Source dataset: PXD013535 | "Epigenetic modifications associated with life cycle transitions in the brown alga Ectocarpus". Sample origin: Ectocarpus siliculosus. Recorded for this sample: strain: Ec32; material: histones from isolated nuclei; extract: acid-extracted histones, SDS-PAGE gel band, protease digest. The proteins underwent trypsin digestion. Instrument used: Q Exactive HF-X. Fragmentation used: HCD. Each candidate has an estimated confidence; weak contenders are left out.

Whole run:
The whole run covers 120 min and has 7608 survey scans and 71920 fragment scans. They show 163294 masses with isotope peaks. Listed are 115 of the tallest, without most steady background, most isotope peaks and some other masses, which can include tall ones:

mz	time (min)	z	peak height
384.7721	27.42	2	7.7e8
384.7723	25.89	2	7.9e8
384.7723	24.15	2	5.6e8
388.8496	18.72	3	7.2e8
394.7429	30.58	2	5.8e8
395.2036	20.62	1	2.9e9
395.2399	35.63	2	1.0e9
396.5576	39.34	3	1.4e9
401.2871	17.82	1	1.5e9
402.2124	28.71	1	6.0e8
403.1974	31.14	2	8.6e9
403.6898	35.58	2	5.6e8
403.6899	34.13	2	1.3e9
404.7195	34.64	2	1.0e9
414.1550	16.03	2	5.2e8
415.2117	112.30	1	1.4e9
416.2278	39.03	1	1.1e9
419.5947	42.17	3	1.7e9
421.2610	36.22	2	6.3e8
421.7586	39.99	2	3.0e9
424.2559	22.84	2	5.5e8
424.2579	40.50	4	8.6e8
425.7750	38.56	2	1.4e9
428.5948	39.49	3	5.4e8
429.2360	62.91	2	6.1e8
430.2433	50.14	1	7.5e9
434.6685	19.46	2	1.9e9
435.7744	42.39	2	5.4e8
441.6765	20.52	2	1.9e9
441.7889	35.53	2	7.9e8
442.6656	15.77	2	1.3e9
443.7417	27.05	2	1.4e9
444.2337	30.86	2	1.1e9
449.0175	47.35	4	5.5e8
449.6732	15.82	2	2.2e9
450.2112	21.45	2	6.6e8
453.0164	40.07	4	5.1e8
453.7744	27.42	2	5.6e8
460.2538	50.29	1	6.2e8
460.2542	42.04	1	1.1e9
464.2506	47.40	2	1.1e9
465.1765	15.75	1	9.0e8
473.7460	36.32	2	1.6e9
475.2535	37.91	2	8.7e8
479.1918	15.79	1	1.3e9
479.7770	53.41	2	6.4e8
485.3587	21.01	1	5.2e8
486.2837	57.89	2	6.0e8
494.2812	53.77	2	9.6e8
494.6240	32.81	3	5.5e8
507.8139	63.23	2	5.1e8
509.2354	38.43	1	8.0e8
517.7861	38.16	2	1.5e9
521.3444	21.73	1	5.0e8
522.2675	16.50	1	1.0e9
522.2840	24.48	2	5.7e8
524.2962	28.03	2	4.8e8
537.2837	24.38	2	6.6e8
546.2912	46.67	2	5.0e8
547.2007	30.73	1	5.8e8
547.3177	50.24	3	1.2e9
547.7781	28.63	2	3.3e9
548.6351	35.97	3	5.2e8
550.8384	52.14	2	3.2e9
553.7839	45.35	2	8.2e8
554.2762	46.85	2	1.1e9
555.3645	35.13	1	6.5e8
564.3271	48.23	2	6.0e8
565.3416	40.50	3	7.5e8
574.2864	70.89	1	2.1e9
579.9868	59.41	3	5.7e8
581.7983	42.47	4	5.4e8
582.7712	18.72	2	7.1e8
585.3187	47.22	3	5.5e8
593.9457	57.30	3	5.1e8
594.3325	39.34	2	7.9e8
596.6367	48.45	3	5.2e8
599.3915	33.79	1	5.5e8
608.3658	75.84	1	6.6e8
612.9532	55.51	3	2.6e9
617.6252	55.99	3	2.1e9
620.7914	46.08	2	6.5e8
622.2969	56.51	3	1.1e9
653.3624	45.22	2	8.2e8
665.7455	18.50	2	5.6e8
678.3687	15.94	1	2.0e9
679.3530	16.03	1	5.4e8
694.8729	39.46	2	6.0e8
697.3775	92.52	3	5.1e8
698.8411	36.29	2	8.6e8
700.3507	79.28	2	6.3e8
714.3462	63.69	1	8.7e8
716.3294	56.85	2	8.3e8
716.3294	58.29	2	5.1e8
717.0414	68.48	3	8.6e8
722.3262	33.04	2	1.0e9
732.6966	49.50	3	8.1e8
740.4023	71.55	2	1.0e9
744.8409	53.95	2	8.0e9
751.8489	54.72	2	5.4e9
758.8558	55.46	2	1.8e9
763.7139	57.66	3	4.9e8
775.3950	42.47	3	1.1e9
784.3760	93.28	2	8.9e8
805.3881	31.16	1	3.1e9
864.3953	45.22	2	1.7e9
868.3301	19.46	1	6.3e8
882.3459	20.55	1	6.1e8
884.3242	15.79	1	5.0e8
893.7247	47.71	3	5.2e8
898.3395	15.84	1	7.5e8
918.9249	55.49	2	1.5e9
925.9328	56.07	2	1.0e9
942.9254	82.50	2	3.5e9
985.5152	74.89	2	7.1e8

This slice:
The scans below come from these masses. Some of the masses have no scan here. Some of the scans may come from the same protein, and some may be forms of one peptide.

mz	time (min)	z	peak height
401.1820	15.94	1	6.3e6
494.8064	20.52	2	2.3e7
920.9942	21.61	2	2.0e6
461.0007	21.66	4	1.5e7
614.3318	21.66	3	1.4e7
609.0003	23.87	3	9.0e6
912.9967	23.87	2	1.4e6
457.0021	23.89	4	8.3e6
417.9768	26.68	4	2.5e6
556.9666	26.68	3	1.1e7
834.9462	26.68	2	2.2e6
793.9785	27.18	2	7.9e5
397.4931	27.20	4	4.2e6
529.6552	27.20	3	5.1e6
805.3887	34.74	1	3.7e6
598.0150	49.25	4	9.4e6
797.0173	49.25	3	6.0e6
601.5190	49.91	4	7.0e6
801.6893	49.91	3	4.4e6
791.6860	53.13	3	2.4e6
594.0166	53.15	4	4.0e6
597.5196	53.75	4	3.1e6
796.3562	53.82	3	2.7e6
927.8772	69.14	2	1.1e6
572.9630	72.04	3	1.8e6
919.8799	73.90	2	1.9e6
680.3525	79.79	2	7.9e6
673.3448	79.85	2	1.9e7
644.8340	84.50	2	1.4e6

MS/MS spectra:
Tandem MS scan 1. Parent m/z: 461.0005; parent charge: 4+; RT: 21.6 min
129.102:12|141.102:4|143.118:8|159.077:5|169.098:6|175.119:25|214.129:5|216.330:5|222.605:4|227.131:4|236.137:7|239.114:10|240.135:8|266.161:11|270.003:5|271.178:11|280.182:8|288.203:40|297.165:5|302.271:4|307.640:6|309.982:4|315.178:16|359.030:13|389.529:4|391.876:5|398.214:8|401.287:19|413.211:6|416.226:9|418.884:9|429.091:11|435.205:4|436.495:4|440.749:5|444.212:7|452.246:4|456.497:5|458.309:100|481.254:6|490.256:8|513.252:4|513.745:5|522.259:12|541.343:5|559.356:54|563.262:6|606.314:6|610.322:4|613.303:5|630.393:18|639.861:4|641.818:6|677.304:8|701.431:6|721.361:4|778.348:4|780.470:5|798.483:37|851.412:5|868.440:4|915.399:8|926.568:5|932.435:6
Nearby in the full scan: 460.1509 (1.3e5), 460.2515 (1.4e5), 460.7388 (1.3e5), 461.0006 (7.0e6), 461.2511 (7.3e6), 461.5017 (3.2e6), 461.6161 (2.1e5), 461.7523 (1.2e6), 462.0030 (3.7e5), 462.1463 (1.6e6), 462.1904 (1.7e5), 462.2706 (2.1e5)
Assignment: RGTM(ox)TNTHKPAATGIIR (confidence 98%)
Marked peaks:
458.309 y4
559.356 y5
288.203 y2
798.483 y8
175.119 y1
401.287 y3
630.393 y6
315.178 b3
522.259 b9++
271.178 y2-NH3
266.161 HK internal
239.114 TH internal
280.182 y5++
677.304 b6
398.214 b4-CH4SO
240.135 PAA internal
701.431 y7
169.098 PA internal
563.262 b5
641.818 b12++
481.254 NTHK internal
851.412 b8-CH4SO
780.470 y8-H2O
613.303 b6-CH4SO
541.343 y5-H2O
159.077 GT internal
513.745 b9-NH3++
297.165 b3-H2O
214.129 b2
456.497 precursor-H2O++++
141.102 PA-CO internal
778.348 b7
513.252 b9-H2O++
222.605 b4-H2O++
639.861 y12++

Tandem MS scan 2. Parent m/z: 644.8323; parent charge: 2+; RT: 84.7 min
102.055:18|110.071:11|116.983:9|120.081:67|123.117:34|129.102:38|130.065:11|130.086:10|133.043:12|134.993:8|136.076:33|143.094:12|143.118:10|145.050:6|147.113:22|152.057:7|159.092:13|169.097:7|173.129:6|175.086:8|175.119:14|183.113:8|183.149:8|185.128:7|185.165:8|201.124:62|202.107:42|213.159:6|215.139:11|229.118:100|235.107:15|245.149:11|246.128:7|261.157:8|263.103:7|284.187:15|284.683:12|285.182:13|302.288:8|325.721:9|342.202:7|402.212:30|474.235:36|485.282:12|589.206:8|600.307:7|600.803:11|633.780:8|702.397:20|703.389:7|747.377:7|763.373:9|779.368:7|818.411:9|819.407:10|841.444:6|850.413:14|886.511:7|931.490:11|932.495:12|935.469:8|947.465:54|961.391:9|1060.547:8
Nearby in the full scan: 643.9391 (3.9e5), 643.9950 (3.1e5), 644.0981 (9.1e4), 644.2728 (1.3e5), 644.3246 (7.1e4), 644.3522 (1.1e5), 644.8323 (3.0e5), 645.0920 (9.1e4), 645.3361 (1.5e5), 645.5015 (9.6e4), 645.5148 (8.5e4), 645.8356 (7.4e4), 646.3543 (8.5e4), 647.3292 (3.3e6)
Assignment: VELPSWCDLVK (confidence 99%)
Marked peaks:
229.118 b2
201.124 a2
947.465 y8
129.102 y1-H2O
474.235 y8++
147.113 y1
102.055 immonium E
850.413 y7
159.092 immonium W
130.086 y1-NH3
763.373 y6
1060.547 y9
589.206 PSWCD internal
342.202 b3

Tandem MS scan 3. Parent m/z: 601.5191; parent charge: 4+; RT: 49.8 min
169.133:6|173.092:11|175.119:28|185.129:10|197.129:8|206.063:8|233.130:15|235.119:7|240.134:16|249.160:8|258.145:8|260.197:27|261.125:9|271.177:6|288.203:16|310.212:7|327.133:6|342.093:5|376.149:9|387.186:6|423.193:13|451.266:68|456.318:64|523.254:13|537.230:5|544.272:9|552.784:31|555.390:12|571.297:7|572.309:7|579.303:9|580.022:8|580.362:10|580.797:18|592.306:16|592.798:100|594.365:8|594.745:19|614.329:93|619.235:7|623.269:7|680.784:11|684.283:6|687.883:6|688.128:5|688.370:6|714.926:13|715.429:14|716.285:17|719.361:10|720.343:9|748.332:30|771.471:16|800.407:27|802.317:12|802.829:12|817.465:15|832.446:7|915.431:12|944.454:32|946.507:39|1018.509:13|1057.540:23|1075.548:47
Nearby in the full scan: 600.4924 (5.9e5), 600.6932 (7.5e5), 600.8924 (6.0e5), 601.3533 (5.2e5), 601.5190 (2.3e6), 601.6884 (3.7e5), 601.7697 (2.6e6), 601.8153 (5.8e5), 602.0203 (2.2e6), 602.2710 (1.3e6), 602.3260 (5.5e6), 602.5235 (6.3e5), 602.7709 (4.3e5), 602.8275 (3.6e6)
Assignment: TAPHK(me)EM(ox)C(cam)PYDQDWYYIR (confidence 99%)
Marked peaks:
614.329 y4
451.266 y3
175.119 y1
800.407 y5
288.203 y2
802.317 b13++
915.431 y6
680.784 b11++
173.092 b2
376.149 PYD internal
623.269 b10++
619.235 PYDQD internal
271.177 y2-NH3

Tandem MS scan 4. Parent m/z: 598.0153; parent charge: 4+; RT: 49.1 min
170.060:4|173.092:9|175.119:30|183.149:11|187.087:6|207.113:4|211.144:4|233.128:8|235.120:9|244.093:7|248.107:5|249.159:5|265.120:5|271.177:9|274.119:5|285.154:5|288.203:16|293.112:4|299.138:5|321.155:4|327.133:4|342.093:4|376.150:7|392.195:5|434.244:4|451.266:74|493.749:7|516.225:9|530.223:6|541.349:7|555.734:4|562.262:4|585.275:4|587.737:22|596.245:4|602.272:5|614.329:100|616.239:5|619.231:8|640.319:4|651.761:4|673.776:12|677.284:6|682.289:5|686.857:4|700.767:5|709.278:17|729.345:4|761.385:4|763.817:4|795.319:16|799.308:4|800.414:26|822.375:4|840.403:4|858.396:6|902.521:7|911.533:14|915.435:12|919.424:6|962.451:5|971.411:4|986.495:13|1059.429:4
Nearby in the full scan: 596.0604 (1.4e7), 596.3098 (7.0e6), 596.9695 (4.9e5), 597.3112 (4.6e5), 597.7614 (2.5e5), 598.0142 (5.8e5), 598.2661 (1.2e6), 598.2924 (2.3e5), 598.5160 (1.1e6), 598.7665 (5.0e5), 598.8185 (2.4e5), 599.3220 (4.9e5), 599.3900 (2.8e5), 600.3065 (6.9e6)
Relative to scan 3, the neutral mass is about 14.02 Da lighter. Shared peaks include that scan's b2, y1, y2, y3, y4, y5 and y6. Moved by the same mass, divided by the ion's charge: that scan's b11++ to 673.776, b13++ to 795.319.
Assignment: TAPHKEM(ox)C(cam)PYDQDWYYIR (confidence 99%)
Marked peaks:
614.329 y4
451.266 y3
175.119 y1
800.414 y5
288.203 y2
795.319 b13++
915.435 y6
673.776 b11++
173.092 b2
271.177 y2-NH3
235.120 PH internal
619.231 PYDQD internal
376.150 PYD internal
244.093 DQ internal
392.195 y5-NH3++
299.138 YY-CO internal
971.411 b8
434.244 y3-NH3
327.133 YY internal

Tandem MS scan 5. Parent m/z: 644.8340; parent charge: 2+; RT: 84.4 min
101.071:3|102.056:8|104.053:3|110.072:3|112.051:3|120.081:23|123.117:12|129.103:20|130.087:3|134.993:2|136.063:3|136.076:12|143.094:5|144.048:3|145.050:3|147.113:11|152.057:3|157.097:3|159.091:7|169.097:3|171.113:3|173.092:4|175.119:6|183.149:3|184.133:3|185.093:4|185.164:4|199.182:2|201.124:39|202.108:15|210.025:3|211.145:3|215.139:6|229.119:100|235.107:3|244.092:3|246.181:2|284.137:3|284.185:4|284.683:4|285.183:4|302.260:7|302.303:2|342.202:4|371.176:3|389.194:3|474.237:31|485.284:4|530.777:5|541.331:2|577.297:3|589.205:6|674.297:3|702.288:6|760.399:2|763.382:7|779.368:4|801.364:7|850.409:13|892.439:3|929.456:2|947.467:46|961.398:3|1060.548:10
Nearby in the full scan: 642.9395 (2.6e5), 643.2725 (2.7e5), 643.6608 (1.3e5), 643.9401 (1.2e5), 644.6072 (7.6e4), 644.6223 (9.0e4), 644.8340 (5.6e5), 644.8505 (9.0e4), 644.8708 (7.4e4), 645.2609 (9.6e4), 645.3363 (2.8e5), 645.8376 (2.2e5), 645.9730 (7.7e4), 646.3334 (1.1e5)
Same precursor as scan 2 and at about the same time. The peaks in common include that scan's b2, b3, y1, y6, y7, y8, y8++ and y9.
Assignment: VELPSWCDLVK (confidence 99%)
Marked peaks:
229.119 b2
947.467 y8
201.124 a2
474.237 y8++
129.103 y1-H2O
850.409 y7
147.113 y1
1060.548 y9
102.056 immonium E
763.382 y6
159.091 immonium W
702.288 PSWCDL internal
589.205 PSWCD internal
530.777 y9++
342.202 b3
185.093 PS internal
130.087 y1-NH3
577.297 y5
183.149 LP-CO internal
211.145 LP internal
157.097 PS-CO internal
246.181 y2
929.456 y8-H2O

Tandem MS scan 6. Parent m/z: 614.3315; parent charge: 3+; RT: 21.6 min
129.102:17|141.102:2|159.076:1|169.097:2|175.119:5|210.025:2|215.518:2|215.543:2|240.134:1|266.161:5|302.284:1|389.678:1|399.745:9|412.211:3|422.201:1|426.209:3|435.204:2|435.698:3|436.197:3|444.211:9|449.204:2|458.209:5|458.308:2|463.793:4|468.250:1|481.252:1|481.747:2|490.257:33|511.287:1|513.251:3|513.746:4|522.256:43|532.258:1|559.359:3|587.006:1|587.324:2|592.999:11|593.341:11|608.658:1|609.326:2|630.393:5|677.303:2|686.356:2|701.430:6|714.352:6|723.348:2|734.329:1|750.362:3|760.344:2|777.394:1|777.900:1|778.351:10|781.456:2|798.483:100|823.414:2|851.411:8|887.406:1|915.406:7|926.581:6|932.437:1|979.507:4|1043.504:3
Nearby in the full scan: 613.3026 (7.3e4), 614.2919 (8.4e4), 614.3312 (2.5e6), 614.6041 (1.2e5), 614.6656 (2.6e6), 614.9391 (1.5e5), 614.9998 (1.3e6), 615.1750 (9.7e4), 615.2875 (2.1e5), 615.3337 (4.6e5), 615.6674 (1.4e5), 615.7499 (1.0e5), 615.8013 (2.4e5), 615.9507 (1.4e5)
The same neutral mass as scan 1, in a different charge state and at about the same time. The peaks in common include that scan's b7, b9++, y1, y4, y5, y6, y7 and y8.
Assignment: RGTM(ox)TNTHKPAATGIIR (confidence 99%)
Marked peaks:
798.483 y8
522.256 b9++
592.999 precursor-CH4SO+++
778.351 b7
399.745 y8++
851.411 b8-CH4SO
915.406 b8
714.352 b7-CH4SO
701.430 y7
926.581 y9
458.209 b8++
175.119 y1
630.393 y6
266.161 HK internal
463.793 y9++
979.507 b9-CH4SO
513.746 b9-NH3++
513.251 b9-H2O++
1043.504 b9
559.359 y5
677.303 b6
760.344 b7-H2O
458.308 y4
141.102 PA-CO internal
169.097 PA internal
449.204 b8-H2O++
781.456 y8-NH3
608.658 precursor-NH3+++
159.076 GT internal
240.134 PAA internal
777.900 b15++ isotope
481.252 NTHK internal
511.287 PAATGI internal
389.678 b7++
777.394 b15++

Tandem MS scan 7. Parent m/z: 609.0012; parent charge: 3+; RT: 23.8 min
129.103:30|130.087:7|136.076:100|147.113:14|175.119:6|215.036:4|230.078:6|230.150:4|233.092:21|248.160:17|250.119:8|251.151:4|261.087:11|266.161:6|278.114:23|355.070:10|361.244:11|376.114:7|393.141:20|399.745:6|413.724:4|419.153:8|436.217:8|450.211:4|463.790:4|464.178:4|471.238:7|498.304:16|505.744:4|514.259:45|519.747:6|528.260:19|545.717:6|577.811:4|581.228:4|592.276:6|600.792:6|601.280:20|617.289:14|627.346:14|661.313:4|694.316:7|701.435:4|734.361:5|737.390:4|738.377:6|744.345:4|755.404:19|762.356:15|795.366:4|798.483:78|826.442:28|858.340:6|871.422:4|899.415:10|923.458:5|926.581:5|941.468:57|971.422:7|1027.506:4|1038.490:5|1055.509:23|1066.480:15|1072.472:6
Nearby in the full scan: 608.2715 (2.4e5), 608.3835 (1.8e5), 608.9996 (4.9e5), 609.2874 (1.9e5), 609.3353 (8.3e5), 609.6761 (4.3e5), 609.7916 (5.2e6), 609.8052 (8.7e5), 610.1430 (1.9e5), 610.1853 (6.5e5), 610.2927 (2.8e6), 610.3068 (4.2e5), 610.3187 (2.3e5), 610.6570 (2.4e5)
Compared with scan 6, this peptide measures about 15.99 Da lighter. The peaks in common include that scan's y1, y7, y8, y8++, y9 and y9++. Moved by the same mass, divided by the ion's charge: scan 6's b6 to 661.313, b7 to 762.356, b8 to 899.415, b8++ to 450.211, b9 to 1027.506.
Assignment: RGTMTNTHKPAATGIIR (confidence 90%)
Marked peaks:
798.483 y8
514.259 b9++
826.442 y16-NH3++
762.356 b7
899.415 b8
175.119 y1
399.745 y8++
734.361 a7
926.581 y9
871.422 a8
450.211 b8++
661.313 b6
1027.506 b9
701.435 y7
505.744 b9-NH3++
463.790 y9++
744.345 b7-H2O

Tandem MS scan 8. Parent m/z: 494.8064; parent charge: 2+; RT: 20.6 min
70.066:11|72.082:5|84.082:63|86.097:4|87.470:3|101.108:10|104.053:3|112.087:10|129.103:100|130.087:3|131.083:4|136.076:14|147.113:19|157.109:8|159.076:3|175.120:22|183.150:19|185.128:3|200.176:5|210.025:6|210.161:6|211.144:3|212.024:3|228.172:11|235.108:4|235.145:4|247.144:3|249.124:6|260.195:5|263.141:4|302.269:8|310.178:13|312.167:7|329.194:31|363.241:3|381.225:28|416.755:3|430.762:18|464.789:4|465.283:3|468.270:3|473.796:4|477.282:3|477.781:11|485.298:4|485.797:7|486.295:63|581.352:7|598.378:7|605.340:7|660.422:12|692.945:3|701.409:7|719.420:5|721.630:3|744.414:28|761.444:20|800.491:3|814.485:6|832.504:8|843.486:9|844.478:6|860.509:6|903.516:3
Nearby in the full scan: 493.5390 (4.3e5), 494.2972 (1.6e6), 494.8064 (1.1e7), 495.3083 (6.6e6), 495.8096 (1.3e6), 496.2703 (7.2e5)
Assignment: KVYLRPGR (confidence 99%)
Marked peaks:
486.295 precursor-NH3++
84.082 immonium K-NH3
329.194 y3
381.225 y6++
744.414 y6-NH3
175.120 y1
761.444 y6
430.762 y7++
136.076 immonium Y
660.422 b5
228.172 b2
70.066 immonium P
101.108 a1
112.087 immonium R-NH3
843.486 y7-NH3
157.109 y1-H2O
581.352 y5-NH3
598.378 y5
312.167 y3-NH3
485.797 precursor-H2O++
860.509 y7
210.161 b2-H2O
814.485 b7
72.082 immonium V
200.176 a2
86.097 immonium L/I
485.298 y4
235.145 VY-CO internal
263.141 VY internal
468.270 y4-NH3
211.144 b2-NH3
363.241 a3

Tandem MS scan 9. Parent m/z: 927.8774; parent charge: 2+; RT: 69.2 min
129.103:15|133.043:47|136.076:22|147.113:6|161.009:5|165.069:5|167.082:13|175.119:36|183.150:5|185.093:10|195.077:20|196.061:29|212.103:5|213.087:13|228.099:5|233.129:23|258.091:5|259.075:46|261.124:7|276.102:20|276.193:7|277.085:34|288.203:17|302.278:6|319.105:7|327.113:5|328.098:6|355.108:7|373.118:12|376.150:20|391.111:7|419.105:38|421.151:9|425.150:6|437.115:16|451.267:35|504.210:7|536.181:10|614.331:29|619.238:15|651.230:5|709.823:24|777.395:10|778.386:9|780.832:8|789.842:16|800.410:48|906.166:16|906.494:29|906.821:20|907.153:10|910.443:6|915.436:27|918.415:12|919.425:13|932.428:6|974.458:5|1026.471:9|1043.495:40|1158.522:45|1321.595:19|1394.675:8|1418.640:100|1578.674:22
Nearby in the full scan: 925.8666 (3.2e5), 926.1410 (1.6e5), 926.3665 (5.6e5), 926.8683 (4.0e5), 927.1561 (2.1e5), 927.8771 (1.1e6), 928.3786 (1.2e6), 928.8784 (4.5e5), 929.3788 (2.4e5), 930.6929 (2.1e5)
Against scan 4, this peptide measures about 534.29 Da lighter. Recurring here: that scan's y1, y2, y3, y4, y5 and y6. Moved by the same mass: scan 4's b8 to 437.115 (b3 here).
Assignment: EM(ox)C(cam)PYDQDWYYIR (confidence 99%)
Marked peaks:
1418.640 y10
800.410 y5
133.043 immonium C(cam)
259.075 b2-H2O
1158.522 y8
1043.495 y7
419.105 b3-H2O
175.119 y1
451.267 y3
277.085 b2
614.331 y4
915.436 y6
709.823 y10++
233.129 PY-CO internal
1578.674 y11
136.076 immonium Y
376.150 PYD internal
1321.595 y9
288.203 y2
789.842 y11++
437.115 b3
619.238 PYDQD internal
213.087 b2-CH4SO
373.118 b3-CH4SO
536.181 C(cam)PYD internal
421.151 C(cam)PY internal
1026.471 y7-NH3
780.832 y11-H2O++
261.124 PY internal
504.210 PYDQ internal
258.091 C(cam)P internal

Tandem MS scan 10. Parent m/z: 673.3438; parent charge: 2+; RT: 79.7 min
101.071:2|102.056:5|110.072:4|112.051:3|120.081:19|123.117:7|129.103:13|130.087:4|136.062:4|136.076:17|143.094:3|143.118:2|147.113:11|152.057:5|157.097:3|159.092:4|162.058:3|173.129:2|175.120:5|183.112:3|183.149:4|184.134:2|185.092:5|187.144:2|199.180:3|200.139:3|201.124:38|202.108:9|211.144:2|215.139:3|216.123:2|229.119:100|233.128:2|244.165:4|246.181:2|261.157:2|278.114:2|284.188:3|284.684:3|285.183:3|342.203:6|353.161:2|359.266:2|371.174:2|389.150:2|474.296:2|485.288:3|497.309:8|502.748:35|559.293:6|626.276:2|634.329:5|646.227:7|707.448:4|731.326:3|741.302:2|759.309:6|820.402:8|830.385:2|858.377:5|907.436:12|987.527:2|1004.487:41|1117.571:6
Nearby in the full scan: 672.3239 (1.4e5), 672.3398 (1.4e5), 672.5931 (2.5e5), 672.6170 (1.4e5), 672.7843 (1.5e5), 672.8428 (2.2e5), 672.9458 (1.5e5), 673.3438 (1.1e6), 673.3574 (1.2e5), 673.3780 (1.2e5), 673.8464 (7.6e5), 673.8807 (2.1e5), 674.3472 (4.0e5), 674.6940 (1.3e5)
Compared with scan 5, the neutral mass is about 57.02 Da heavier. The peaks in common include that scan's b2, b3, y1 and y2. Moved by the same mass, divided by the ion's charge: that scan's y5 to 634.329, y6 to 820.402, y7 to 907.436, y8 to 1004.487, y8++ to 502.748.
Assignment: VELPSWC(cam)DLVK (confidence 99%)
Marked peaks:
229.119 b2
1004.487 y8
201.124 a2
502.748 y8++
129.103 y1-H2O
907.436 y7
147.113 y1
820.402 y6
646.227 PSWC(cam)D internal
1117.571 y9
559.293 y9++
759.309 PSWC(cam)DL internal
342.203 b3
185.092 PS internal
634.329 y5
102.056 immonium E
159.092 immonium W
183.149 LP-CO internal
130.087 y1-NH3
157.097 PS-CO internal
359.266 y3
211.144 LP internal
246.181 y2
353.161 PSW-H2O internal
389.150 C(cam)DL internal
474.296 y4
371.174 PSW internal

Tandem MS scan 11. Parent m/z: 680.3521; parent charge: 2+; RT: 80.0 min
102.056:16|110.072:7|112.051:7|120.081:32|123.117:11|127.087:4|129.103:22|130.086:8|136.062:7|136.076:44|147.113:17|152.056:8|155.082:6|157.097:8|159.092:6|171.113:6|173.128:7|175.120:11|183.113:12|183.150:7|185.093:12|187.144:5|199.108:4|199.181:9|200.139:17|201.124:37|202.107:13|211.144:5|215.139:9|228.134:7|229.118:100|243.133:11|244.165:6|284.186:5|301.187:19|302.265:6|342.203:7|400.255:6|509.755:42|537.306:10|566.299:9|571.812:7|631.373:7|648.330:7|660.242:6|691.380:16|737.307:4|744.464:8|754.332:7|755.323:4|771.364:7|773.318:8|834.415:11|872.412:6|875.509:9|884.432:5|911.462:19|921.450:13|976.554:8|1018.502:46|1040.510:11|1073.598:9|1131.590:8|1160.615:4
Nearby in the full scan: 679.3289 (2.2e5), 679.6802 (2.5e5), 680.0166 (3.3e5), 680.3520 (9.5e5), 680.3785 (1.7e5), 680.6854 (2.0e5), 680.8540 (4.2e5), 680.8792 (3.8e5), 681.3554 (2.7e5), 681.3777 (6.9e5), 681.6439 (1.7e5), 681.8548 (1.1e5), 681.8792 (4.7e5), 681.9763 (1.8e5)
Against scan 10, this peptide measures about 14.02 Da heavier. Recurring here: that scan's b2, b3 and y1. Moved by the same mass, divided by the ion's charge: that scan's y6 to 834.415, y7 to 921.450, y8 to 1018.502, y8++ to 509.755, y9 to 1131.590.
Assignment: VELPSWC(pam)DLVK (confidence 70%)
Marked peaks:
229.118 b2
1018.502 y8
509.755 y8++
201.124 a2
129.103 y1-H2O
147.113 y1
102.056 immonium E
921.450 y7
834.415 y6
566.299 y9++
130.086 y1-NH3
1131.590 y9
342.203 b3
159.092 immonium W
660.242 PSWC(pam)D internal

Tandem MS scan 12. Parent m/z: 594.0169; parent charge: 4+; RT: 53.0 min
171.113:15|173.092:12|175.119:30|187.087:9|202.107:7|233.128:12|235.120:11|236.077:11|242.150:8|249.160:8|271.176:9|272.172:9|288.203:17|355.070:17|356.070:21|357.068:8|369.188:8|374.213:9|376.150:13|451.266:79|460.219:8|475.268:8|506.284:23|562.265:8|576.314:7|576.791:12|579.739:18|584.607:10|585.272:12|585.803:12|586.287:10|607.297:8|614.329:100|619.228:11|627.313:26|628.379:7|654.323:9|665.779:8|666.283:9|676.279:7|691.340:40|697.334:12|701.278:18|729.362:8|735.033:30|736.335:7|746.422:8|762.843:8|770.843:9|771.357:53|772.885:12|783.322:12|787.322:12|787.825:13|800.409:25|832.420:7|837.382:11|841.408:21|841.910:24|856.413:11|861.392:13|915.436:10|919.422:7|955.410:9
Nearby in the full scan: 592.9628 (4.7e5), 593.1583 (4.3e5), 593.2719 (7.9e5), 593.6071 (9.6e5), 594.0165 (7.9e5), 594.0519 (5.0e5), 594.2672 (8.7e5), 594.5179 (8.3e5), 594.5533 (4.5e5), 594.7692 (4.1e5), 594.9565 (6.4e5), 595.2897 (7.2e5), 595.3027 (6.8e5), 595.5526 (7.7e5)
Relative to scan 4, this peptide measures about 15.99 Da lighter. Shared peaks include that scan's b2, y1, y2, y3, y4, y5 and y6. Moved by the same mass, divided by the ion's charge: that scan's b8 to 955.410, b11++ to 665.779, b13++ to 787.322.
Assignment: TAPHKEMC(cam)PYDQDWYYIR (confidence 99%)
Marked peaks:
614.329 y4
451.266 y3
175.119 y1
800.409 y5
288.203 y2
787.825 b13++ isotope
376.150 PYD internal
787.322 b13++
783.322 PHKEMC(cam) internal
173.092 b2
915.436 y6
666.283 b11++ isotope
955.410 b8
271.176 y2-NH3
665.779 b11++
242.150 a3

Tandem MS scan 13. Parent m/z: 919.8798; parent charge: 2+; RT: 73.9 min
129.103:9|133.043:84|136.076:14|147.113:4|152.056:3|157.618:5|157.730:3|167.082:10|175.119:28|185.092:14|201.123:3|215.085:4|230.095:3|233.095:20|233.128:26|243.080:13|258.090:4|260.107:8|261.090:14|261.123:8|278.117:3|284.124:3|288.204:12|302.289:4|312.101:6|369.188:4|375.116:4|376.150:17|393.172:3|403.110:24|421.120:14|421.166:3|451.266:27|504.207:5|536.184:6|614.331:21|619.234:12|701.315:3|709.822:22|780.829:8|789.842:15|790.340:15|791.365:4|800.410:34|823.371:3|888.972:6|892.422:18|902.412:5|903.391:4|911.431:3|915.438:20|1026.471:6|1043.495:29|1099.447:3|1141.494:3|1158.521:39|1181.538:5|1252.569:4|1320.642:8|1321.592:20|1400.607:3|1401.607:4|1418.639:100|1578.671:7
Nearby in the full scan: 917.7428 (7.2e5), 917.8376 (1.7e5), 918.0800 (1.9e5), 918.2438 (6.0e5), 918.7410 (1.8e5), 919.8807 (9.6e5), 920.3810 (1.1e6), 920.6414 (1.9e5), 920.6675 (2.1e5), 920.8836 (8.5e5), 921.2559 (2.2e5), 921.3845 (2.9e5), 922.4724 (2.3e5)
Relative to scan 9, the neutral mass is about 16.00 Da lighter. The peaks in common include that scan's y6, y7, y8, y9, y10, y10++, y11 and y11++. Shifted by that mass: scan 9's b2 to 261.090, b3 to 421.120.
Assignment: EMC(cam)PYDQDWYYIR (confidence 99%)
Marked peaks:
1418.639 y10
133.043 immonium C(cam)
1158.521 y8
800.410 y5
1043.495 y7
175.119 y1
451.266 y3
233.128 PY-CO internal
403.110 b3-H2O
709.822 y10++
614.331 y4
233.095 a2
1321.592 y9
915.438 y6
376.150 PYD internal
790.340 y11++ isotope
789.842 y11++
261.090 b2
421.120 b3
136.076 immonium Y
243.080 b2-H2O
619.234 PYDQD internal
288.204 y2
780.829 y11-H2O++
261.123 PY internal
1578.671 y11
1026.471 y7-NH3
536.184 C(cam)PYD internal
504.207 PYDQ internal
1401.607 y10-NH3
258.090 C(cam)P internal
701.315 y10-NH3++
1141.494 y8-NH3
230.095 C(cam)P-CO internal

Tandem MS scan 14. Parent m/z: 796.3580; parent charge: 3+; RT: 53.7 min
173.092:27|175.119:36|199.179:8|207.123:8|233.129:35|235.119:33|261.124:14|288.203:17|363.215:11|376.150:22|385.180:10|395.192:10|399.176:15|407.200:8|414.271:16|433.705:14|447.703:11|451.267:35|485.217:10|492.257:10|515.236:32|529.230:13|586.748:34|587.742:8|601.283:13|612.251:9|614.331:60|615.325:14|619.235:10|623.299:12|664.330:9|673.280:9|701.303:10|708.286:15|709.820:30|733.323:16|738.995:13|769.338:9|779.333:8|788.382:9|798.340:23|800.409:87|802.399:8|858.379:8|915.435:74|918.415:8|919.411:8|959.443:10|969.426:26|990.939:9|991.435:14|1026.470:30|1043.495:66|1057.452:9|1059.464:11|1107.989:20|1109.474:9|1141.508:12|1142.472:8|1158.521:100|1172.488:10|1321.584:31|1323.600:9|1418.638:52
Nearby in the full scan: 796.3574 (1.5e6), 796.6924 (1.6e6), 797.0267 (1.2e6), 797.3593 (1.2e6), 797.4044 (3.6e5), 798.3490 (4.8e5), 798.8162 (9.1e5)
Relative to scan 12, the neutral mass is about 14.01 Da heavier. Recurring here: that scan's b2, y1, y2, y3, y4, y5 and y6. Shifted by that mass: that scan's b8 to 969.426.
Assignment: TAPHK(me)EMC(cam)PYDQDWYYIR (confidence 99%)
Marked peaks:
1158.521 y8
800.409 y5
915.435 y6
1043.495 y7
614.331 y4
1418.638 y10
175.119 y1
451.267 y3
233.129 PY-CO internal
235.119 PH internal
1321.584 y9
709.820 y10++
1026.470 y7-NH3
173.092 b2
969.426 b8
376.150 PYD internal
1107.989 y16++
288.203 y2
261.124 PY internal
991.435 y14++ isotope
738.995 y16+++
1059.464 y15++
619.235 PYDQD internal
485.217 b8++
701.303 y10-NH3++
990.939 y14++
407.200 b4
207.123 PH-CO internal

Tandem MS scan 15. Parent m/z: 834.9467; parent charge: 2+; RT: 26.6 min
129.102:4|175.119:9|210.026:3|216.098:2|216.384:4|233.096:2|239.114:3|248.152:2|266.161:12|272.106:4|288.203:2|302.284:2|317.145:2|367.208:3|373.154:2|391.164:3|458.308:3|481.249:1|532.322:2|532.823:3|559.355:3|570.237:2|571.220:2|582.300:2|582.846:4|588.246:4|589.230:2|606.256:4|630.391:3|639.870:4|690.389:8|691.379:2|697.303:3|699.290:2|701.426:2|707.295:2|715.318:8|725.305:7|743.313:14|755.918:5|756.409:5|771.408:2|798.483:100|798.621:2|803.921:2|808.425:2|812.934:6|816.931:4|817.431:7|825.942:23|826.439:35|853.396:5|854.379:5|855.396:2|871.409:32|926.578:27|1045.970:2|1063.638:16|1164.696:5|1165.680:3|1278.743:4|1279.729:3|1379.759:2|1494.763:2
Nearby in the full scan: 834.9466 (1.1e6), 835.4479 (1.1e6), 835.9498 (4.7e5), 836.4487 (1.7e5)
Relative to scan 7, this peptide measures about 156.10 Da lighter. Recurring here: that scan's y1, y7, y8 and y9. Moved by the same mass: scan 7's b7 to 606.256 (b6 here), b8 to 743.313 (b7 here), b9 to 871.409 (b8 here).
Assignment: GTMTNTHKPAATGIIR (confidence 99%)
Marked peaks:
798.483 y8
826.439 precursor-NH3++
871.409 b8
926.578 y9
825.942 precursor-H2O++
1063.638 y10
743.313 b7
266.161 HK internal
175.119 y1
690.389 y13++
715.318 a7
725.305 b7-H2O
853.396 b8-H2O
854.379 b8-NH3
1164.696 y11
755.918 y14++
639.870 y12++
272.106 b3-H2O
588.246 b6-H2O
582.846 y11++
606.256 b6
367.208 THK internal
559.355 y5
391.164 b4
630.391 y6
458.308 y4
239.114 TH internal
288.203 y2
532.322 y10++
1494.763 b15
589.230 b6-NH3
701.426 y7
373.154 b4-H2O
233.096 TM internal
216.098 TN internal
317.145 TNT internal
481.249 NTHK internal

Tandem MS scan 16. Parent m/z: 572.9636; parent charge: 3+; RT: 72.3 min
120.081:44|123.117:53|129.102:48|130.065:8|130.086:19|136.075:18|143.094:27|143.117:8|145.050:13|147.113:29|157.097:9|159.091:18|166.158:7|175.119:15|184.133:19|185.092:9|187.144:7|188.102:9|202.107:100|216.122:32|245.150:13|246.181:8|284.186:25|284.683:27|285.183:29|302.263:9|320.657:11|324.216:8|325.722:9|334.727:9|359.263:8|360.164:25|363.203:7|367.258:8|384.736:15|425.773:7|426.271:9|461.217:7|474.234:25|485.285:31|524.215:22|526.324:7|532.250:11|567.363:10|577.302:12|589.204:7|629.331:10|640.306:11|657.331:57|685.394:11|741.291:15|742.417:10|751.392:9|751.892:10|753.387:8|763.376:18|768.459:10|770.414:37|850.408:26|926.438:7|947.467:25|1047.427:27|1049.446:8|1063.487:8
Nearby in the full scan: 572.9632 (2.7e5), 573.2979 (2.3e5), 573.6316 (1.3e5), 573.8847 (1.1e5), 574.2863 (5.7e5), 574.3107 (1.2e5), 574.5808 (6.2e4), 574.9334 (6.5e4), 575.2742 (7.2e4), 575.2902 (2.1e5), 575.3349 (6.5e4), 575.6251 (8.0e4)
Against scan 10, the neutral mass is about 371.20 Da heavier. Recurring here: that scan's y1, y2 and y3.
Assignment: NTGRVELPSWCDLVK (confidence 99%)
Marked peaks:
657.331 b6
129.102 y1-H2O
770.414 b7
147.113 y1
850.408 y7
474.234 y8++
947.467 y8
130.086 y1-NH3
159.091 immonium W
763.376 y6
577.302 y5
640.306 b6-NH3
320.657 b6-NH3++
742.417 a7
751.892 y13++ isotope
629.331 a6
751.392 y13++
188.102 a2
246.181 y2
753.387 b7-NH3
359.263 y3
589.204 PSWCD internal

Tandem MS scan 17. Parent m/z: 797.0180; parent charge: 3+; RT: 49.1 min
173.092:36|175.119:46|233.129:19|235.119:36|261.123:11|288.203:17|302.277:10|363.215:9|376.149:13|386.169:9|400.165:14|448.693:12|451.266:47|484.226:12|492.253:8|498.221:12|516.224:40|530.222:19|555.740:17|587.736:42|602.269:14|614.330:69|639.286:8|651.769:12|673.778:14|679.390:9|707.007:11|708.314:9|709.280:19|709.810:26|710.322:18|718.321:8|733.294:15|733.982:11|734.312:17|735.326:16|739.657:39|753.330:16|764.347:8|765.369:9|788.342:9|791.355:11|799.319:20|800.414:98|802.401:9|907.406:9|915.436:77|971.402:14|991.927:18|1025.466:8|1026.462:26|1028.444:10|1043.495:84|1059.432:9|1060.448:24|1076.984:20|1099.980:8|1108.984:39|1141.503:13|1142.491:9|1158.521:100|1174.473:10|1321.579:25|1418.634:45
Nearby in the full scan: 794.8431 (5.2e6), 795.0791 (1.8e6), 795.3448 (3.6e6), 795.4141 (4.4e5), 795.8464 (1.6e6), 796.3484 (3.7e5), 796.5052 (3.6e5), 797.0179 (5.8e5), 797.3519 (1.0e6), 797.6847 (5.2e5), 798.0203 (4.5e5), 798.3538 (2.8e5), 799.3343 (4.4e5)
The same neutral mass as scan 4, at another charge and at about the same time. Recurring here: scan 4's b8, b11++, y1, y2, y3, y4, y5 and y6.
Assignment: TAPHKEM(ox)C(cam)PYDQDWYYIR (confidence 99%)
Marked peaks:
1158.521 y8
800.414 y5
1043.495 y7
915.436 y6
614.330 y4
451.266 y3
175.119 y1
1418.634 y10
1108.984 y16++
739.657 y16+++
235.119 PH internal
173.092 b2
1026.462 y7-NH3
1321.579 y9
1060.448 y15++
799.319 PHKEM(ox)C(cam) internal
1076.984 y16-CH4SO++
233.129 PY-CO internal
991.927 y14++
288.203 y2
673.778 b11++
971.402 b8
1141.503 y8-NH3
376.149 PYD internal
261.123 PY internal
363.215 PHK internal
907.406 b8-CH4SO
492.253 PHKE internal
1099.980 y16-H2O++

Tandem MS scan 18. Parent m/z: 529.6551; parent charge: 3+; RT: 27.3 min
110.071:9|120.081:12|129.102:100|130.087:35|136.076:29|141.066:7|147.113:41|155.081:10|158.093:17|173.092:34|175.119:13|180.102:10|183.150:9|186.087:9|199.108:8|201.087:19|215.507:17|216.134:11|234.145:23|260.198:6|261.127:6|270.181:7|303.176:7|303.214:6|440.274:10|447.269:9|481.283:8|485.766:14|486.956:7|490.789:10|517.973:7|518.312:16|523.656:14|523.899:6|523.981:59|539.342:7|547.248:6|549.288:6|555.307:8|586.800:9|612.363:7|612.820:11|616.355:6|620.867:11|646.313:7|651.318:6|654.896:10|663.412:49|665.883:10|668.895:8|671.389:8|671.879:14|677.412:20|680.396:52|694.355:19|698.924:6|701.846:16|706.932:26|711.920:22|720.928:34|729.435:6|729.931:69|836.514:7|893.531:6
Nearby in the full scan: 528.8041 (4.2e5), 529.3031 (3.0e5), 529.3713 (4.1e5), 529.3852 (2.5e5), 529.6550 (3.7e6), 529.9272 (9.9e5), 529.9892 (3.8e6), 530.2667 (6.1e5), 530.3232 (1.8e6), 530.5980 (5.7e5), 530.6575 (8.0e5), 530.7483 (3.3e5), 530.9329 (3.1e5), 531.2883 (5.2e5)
Assignment: KVYLRPGRGVGGLSK (confidence 90%)
Marked peaks:
129.102 y1-H2O
729.931 y14++
523.981 precursor-NH3+++
680.396 y13++
147.113 y1
130.087 y1-NH3
720.928 b14++
136.076 immonium Y
234.145 y2
711.920 b14-H2O++
677.412 b13++
671.879 y13-NH3++
523.656 precursor-H2O+++
620.867 b12++
216.134 y2-H2O
155.081 PG internal
668.895 b13-NH3++
671.389 y13-H2O++
486.956 y14+++
Probable second peptide in the scan: AEYDESGPSIVHRK (3+), giving b2 201.087, y2 303.214, y3 440.274, y4 539.342, y7 836.514, y8 893.531

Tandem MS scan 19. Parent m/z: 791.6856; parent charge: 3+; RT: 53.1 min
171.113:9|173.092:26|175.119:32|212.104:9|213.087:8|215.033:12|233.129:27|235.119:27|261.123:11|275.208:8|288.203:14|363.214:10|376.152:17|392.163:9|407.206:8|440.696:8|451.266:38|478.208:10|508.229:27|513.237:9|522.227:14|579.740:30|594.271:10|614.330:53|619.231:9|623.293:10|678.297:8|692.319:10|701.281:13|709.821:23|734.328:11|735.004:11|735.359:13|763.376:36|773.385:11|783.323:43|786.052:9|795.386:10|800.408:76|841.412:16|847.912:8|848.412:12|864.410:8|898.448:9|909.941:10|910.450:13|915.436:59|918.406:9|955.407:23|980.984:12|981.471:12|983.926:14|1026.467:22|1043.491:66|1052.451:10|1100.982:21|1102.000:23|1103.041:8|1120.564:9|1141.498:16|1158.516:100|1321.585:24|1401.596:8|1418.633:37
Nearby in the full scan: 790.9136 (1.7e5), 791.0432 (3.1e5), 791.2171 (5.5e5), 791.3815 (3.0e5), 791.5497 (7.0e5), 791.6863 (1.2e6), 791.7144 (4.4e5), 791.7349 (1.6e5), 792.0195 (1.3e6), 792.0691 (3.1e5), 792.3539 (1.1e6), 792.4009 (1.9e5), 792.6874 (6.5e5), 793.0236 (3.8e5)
The same neutral mass as scan 12, at another charge and at about the same time. The peaks in common include scan 12's b2, b8, y1, y2, y3, y4, y5 and y6.
Assignment: TAPHKEMC(cam)PYDQDWYYIR (confidence 99%)
Marked peaks:
1158.516 y8
800.408 y5
1043.491 y7
915.436 y6
614.330 y4
783.323 PHKEMC(cam) internal
451.266 y3
1418.633 y10
175.119 y1
235.119 PH internal
233.129 PY-CO internal
173.092 b2
1321.585 y9
709.821 y10++
955.407 b8
1026.467 y7-NH3
1100.982 y16++
376.152 PYD internal
1141.498 y8-NH3
983.926 y14++
288.203 y2
734.328 y16+++
261.123 PY internal
795.386 b7
623.293 PHKEM internal
478.208 b8++
363.214 PHK internal
619.231 PYDQD internal
407.206 b4

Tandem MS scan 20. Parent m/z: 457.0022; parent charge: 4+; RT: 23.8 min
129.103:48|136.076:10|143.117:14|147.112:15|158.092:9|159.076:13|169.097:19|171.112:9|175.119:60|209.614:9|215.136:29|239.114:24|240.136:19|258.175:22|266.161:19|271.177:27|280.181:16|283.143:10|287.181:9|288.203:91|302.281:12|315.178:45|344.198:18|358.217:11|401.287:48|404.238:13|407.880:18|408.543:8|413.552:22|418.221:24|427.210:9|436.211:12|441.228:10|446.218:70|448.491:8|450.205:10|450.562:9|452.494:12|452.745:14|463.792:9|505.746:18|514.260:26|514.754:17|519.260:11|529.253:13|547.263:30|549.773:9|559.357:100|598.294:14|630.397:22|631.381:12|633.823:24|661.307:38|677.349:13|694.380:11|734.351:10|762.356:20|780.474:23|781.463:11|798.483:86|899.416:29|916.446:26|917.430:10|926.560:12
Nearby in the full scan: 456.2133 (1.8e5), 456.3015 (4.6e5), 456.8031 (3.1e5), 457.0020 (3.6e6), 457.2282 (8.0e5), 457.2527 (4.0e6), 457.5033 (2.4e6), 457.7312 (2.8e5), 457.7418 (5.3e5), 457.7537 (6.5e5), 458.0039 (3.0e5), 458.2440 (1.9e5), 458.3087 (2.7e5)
The same neutral mass as scan 7, at another charge and at about the same time. The peaks in common include scan 7's b6, b7, b8, b8++, b9++, y1, y8 and y9++.
Assignment: RGTMTNTHKPAATGIIR (confidence 99%)
Marked peaks:
559.357 y5
288.203 y2
798.483 y8
446.218 b4
175.119 y1
401.287 y3
315.178 b3
661.307 b6
547.263 b5
899.416 b8
271.177 y2-NH3
514.260 b9++
239.114 TH internal
418.221 a4
633.823 b12++
780.474 y8-H2O
630.397 y6
762.356 b7
266.161 HK internal
169.097 PA internal
240.136 PAA internal
505.746 b9-NH3++
280.181 y5++
143.117 GI-CO internal
452.745 precursor-NH3++++
529.253 b5-H2O
159.076 GT internal
452.494 precursor-H2O++++
781.463 y8-NH3
450.205 b8++
287.181 a3
158.092 b3++
463.792 y9++
171.112 GI internal

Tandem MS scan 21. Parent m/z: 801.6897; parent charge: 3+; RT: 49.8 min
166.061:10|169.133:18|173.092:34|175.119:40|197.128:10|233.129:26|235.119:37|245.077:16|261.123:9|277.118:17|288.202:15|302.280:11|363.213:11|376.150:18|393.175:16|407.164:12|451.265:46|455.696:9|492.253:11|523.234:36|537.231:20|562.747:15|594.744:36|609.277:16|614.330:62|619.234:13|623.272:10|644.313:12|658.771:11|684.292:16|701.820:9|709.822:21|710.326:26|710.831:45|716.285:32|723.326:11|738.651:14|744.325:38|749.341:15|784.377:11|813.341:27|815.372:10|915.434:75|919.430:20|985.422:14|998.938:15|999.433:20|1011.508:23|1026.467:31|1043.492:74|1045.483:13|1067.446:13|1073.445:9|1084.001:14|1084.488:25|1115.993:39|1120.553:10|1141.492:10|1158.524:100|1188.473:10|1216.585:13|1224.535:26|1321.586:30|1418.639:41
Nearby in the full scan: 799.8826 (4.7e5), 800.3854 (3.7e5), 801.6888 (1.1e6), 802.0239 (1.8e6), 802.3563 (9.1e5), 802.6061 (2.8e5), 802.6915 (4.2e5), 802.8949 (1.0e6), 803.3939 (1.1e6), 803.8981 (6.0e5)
The same neutral mass as scan 3, in a different charge state and at about the same time. The peaks in common include scan 3's b2, b10++, y1, y2, y3, y4 and y6.
Assignment: TAPHK(me)EM(ox)C(cam)PYDQDWYYIR (confidence 99%)
Marked peaks:
1158.524 y8
915.434 y6
1043.492 y7
614.330 y4
451.265 y3
710.831 y10++ 2nd isotope
1418.639 y10
175.119 y1
1115.993 y16++
744.325 y16+++
235.119 PH internal
173.092 b2
1026.467 y7-NH3
1321.586 y9
813.341 PHK(me)EM(ox)C(cam) internal
233.129 PY-CO internal
710.326 y10++ isotope
709.822 y10++
999.433 y14++ isotope
376.150 PYD internal
288.202 y2
998.938 y14++
985.422 b8
619.234 PYDQD internal
1141.492 y8-NH3
623.272 b10++
261.123 PY internal

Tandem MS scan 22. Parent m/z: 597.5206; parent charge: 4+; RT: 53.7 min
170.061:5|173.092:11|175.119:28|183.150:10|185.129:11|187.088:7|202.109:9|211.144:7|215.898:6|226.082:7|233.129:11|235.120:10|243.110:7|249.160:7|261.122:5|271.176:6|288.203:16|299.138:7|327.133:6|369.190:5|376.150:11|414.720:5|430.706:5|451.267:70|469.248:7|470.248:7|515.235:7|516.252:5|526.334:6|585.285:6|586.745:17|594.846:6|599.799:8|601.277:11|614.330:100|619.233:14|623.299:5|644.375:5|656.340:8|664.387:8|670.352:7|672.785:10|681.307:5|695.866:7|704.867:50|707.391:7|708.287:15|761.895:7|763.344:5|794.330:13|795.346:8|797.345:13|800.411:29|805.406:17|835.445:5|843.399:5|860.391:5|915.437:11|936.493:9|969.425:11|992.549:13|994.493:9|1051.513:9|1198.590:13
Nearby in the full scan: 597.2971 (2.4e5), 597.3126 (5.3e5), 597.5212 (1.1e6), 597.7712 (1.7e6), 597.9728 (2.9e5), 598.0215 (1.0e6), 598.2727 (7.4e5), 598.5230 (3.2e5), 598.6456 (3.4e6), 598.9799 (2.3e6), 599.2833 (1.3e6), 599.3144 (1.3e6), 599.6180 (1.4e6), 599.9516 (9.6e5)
The same neutral mass as scan 14, in a different charge state and at about the same time. Recurring here: scan 14's b2, b8, y1, y2, y3, y4, y5 and y6.
Assignment: TAPHK(me)EMC(cam)PYDQDWYYIR (confidence 99%)
Marked peaks:
614.330 y4
451.267 y3
800.411 y5
175.119 y1
288.203 y2
619.233 PYDQD internal
794.330 b13++
797.345 PHK(me)EMC(cam) internal
173.092 b2
969.425 b8
915.437 y6
376.150 PYD internal
672.785 b11++
271.176 y2-NH3

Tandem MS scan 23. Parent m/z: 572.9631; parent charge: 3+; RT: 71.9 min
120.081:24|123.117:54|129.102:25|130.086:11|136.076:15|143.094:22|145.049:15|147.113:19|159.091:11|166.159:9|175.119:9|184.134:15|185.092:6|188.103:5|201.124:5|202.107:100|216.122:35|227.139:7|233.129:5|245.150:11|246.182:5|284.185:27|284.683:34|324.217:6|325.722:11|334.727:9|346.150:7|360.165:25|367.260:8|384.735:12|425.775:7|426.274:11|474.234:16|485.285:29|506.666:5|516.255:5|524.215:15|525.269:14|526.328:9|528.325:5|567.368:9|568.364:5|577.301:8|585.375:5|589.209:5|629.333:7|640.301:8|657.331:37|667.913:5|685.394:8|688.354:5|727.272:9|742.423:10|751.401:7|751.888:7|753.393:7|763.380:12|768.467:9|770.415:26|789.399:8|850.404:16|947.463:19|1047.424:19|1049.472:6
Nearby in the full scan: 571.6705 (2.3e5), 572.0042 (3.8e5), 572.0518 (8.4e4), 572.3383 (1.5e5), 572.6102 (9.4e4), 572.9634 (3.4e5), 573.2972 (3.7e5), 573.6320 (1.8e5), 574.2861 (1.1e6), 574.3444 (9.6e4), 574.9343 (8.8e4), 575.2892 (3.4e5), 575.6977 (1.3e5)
Same precursor as scan 16 and at about the same time. The peaks in common include that scan's y1, y2, y5, y6, y7, y8, y8++ and y13++.
Assignment: NTGRVELPSWCDLVK (confidence 99%)
Marked peaks:
657.331 b6
770.415 b7
129.102 y1-H2O
147.113 y1
947.463 y8
474.234 y8++
850.404 y7
763.380 y6
130.086 y1-NH3
159.091 immonium W
742.423 a7
577.301 y5
640.301 b6-NH3
629.333 a6
753.393 b7-NH3
751.401 y13++
246.182 y2
188.103 a2
589.209 PSWCD internal

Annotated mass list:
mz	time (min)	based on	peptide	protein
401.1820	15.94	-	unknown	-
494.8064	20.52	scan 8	KVYLRPGR	40S ribosomal protein S19 (D7FP92)
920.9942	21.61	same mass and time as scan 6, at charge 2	RGTM(ox)TNTHKPAATGIIR	40S ribosomal protein S19 (D7FP92)
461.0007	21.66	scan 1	RGTM(ox)TNTHKPAATGIIR	40S ribosomal protein S19 (D7FP92)
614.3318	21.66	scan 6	RGTM(ox)TNTHKPAATGIIR	40S ribosomal protein S19 (D7FP92)
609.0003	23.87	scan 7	RGTMTNTHKPAATGIIR	40S ribosomal protein S19 (D7FP92)
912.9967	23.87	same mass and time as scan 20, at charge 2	RGTMTNTHKPAATGIIR	40S ribosomal protein S19 (D7FP92)
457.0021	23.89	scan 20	RGTMTNTHKPAATGIIR	40S ribosomal protein S19 (D7FP92)
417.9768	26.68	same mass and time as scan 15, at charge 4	GTMTNTHKPAATGIIR	40S ribosomal protein S19 (D7FP92)
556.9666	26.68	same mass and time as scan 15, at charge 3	GTMTNTHKPAATGIIR	40S ribosomal protein S19 (D7FP92)
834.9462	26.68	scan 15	GTMTNTHKPAATGIIR	40S ribosomal protein S19 (D7FP92)
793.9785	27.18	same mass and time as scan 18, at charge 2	KVYLRPGRGVGGLSK	40S ribosomal protein S19 (D7FP92)
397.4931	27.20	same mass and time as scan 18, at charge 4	KVYLRPGRGVGGLSK	40S ribosomal protein S19 (D7FP92)
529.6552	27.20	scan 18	KVYLRPGRGVGGLSK	40S ribosomal protein S19 (D7FP92)
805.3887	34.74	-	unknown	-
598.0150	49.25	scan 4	TAPHKEM(ox)C(cam)PYDQDWYYIR	40S ribosomal protein S19 (D7FP92)
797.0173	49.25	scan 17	TAPHKEM(ox)C(cam)PYDQDWYYIR	40S ribosomal protein S19 (D7FP92)
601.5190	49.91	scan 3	TAPHK(me)EM(ox)C(cam)PYDQDWYYIR	40S ribosomal protein S19 (D7FP92)
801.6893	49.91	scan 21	TAPHK(me)EM(ox)C(cam)PYDQDWYYIR	40S ribosomal protein S19 (D7FP92)
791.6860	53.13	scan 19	TAPHKEMC(cam)PYDQDWYYIR	40S ribosomal protein S19 (D7FP92)
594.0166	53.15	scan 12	TAPHKEMC(cam)PYDQDWYYIR	40S ribosomal protein S19 (D7FP92)
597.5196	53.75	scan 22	TAPHK(me)EMC(cam)PYDQDWYYIR	40S ribosomal protein S19 (D7FP92)
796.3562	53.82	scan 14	TAPHK(me)EMC(cam)PYDQDWYYIR	40S ribosomal protein S19 (D7FP92)
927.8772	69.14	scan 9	EM(ox)C(cam)PYDQDWYYIR	40S ribosomal protein S19 (D7FP92)
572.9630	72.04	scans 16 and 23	NTGRVELPSWCDLVK	40S ribosomal protein S19 (D7FP92)
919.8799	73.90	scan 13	EMC(cam)PYDQDWYYIR	40S ribosomal protein S19 (D7FP92)
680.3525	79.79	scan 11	VELPSWC(pam)DLVK (uncertain)	40S ribosomal protein S19 (D7FP92), if the peptide is right
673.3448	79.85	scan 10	VELPSWC(cam)DLVK	40S ribosomal protein S19 (D7FP92)
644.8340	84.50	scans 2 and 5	VELPSWCDLVK	40S ribosomal protein S19 (D7FP92)

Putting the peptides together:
- Scans 1, 2, 3, 4, 5, 6, 7, 8, 9, 10, 12, 13, 14, 15, 16, 17, 18, 19, 20, 21, 22 and 23: 8 peptides of 40S ribosomal protein S19 (Esi_0187_0055, D7FP92). These scans cover residues 29-61, 68-82 and 90-106 of its 148 residues. Scan 11 may belong here too.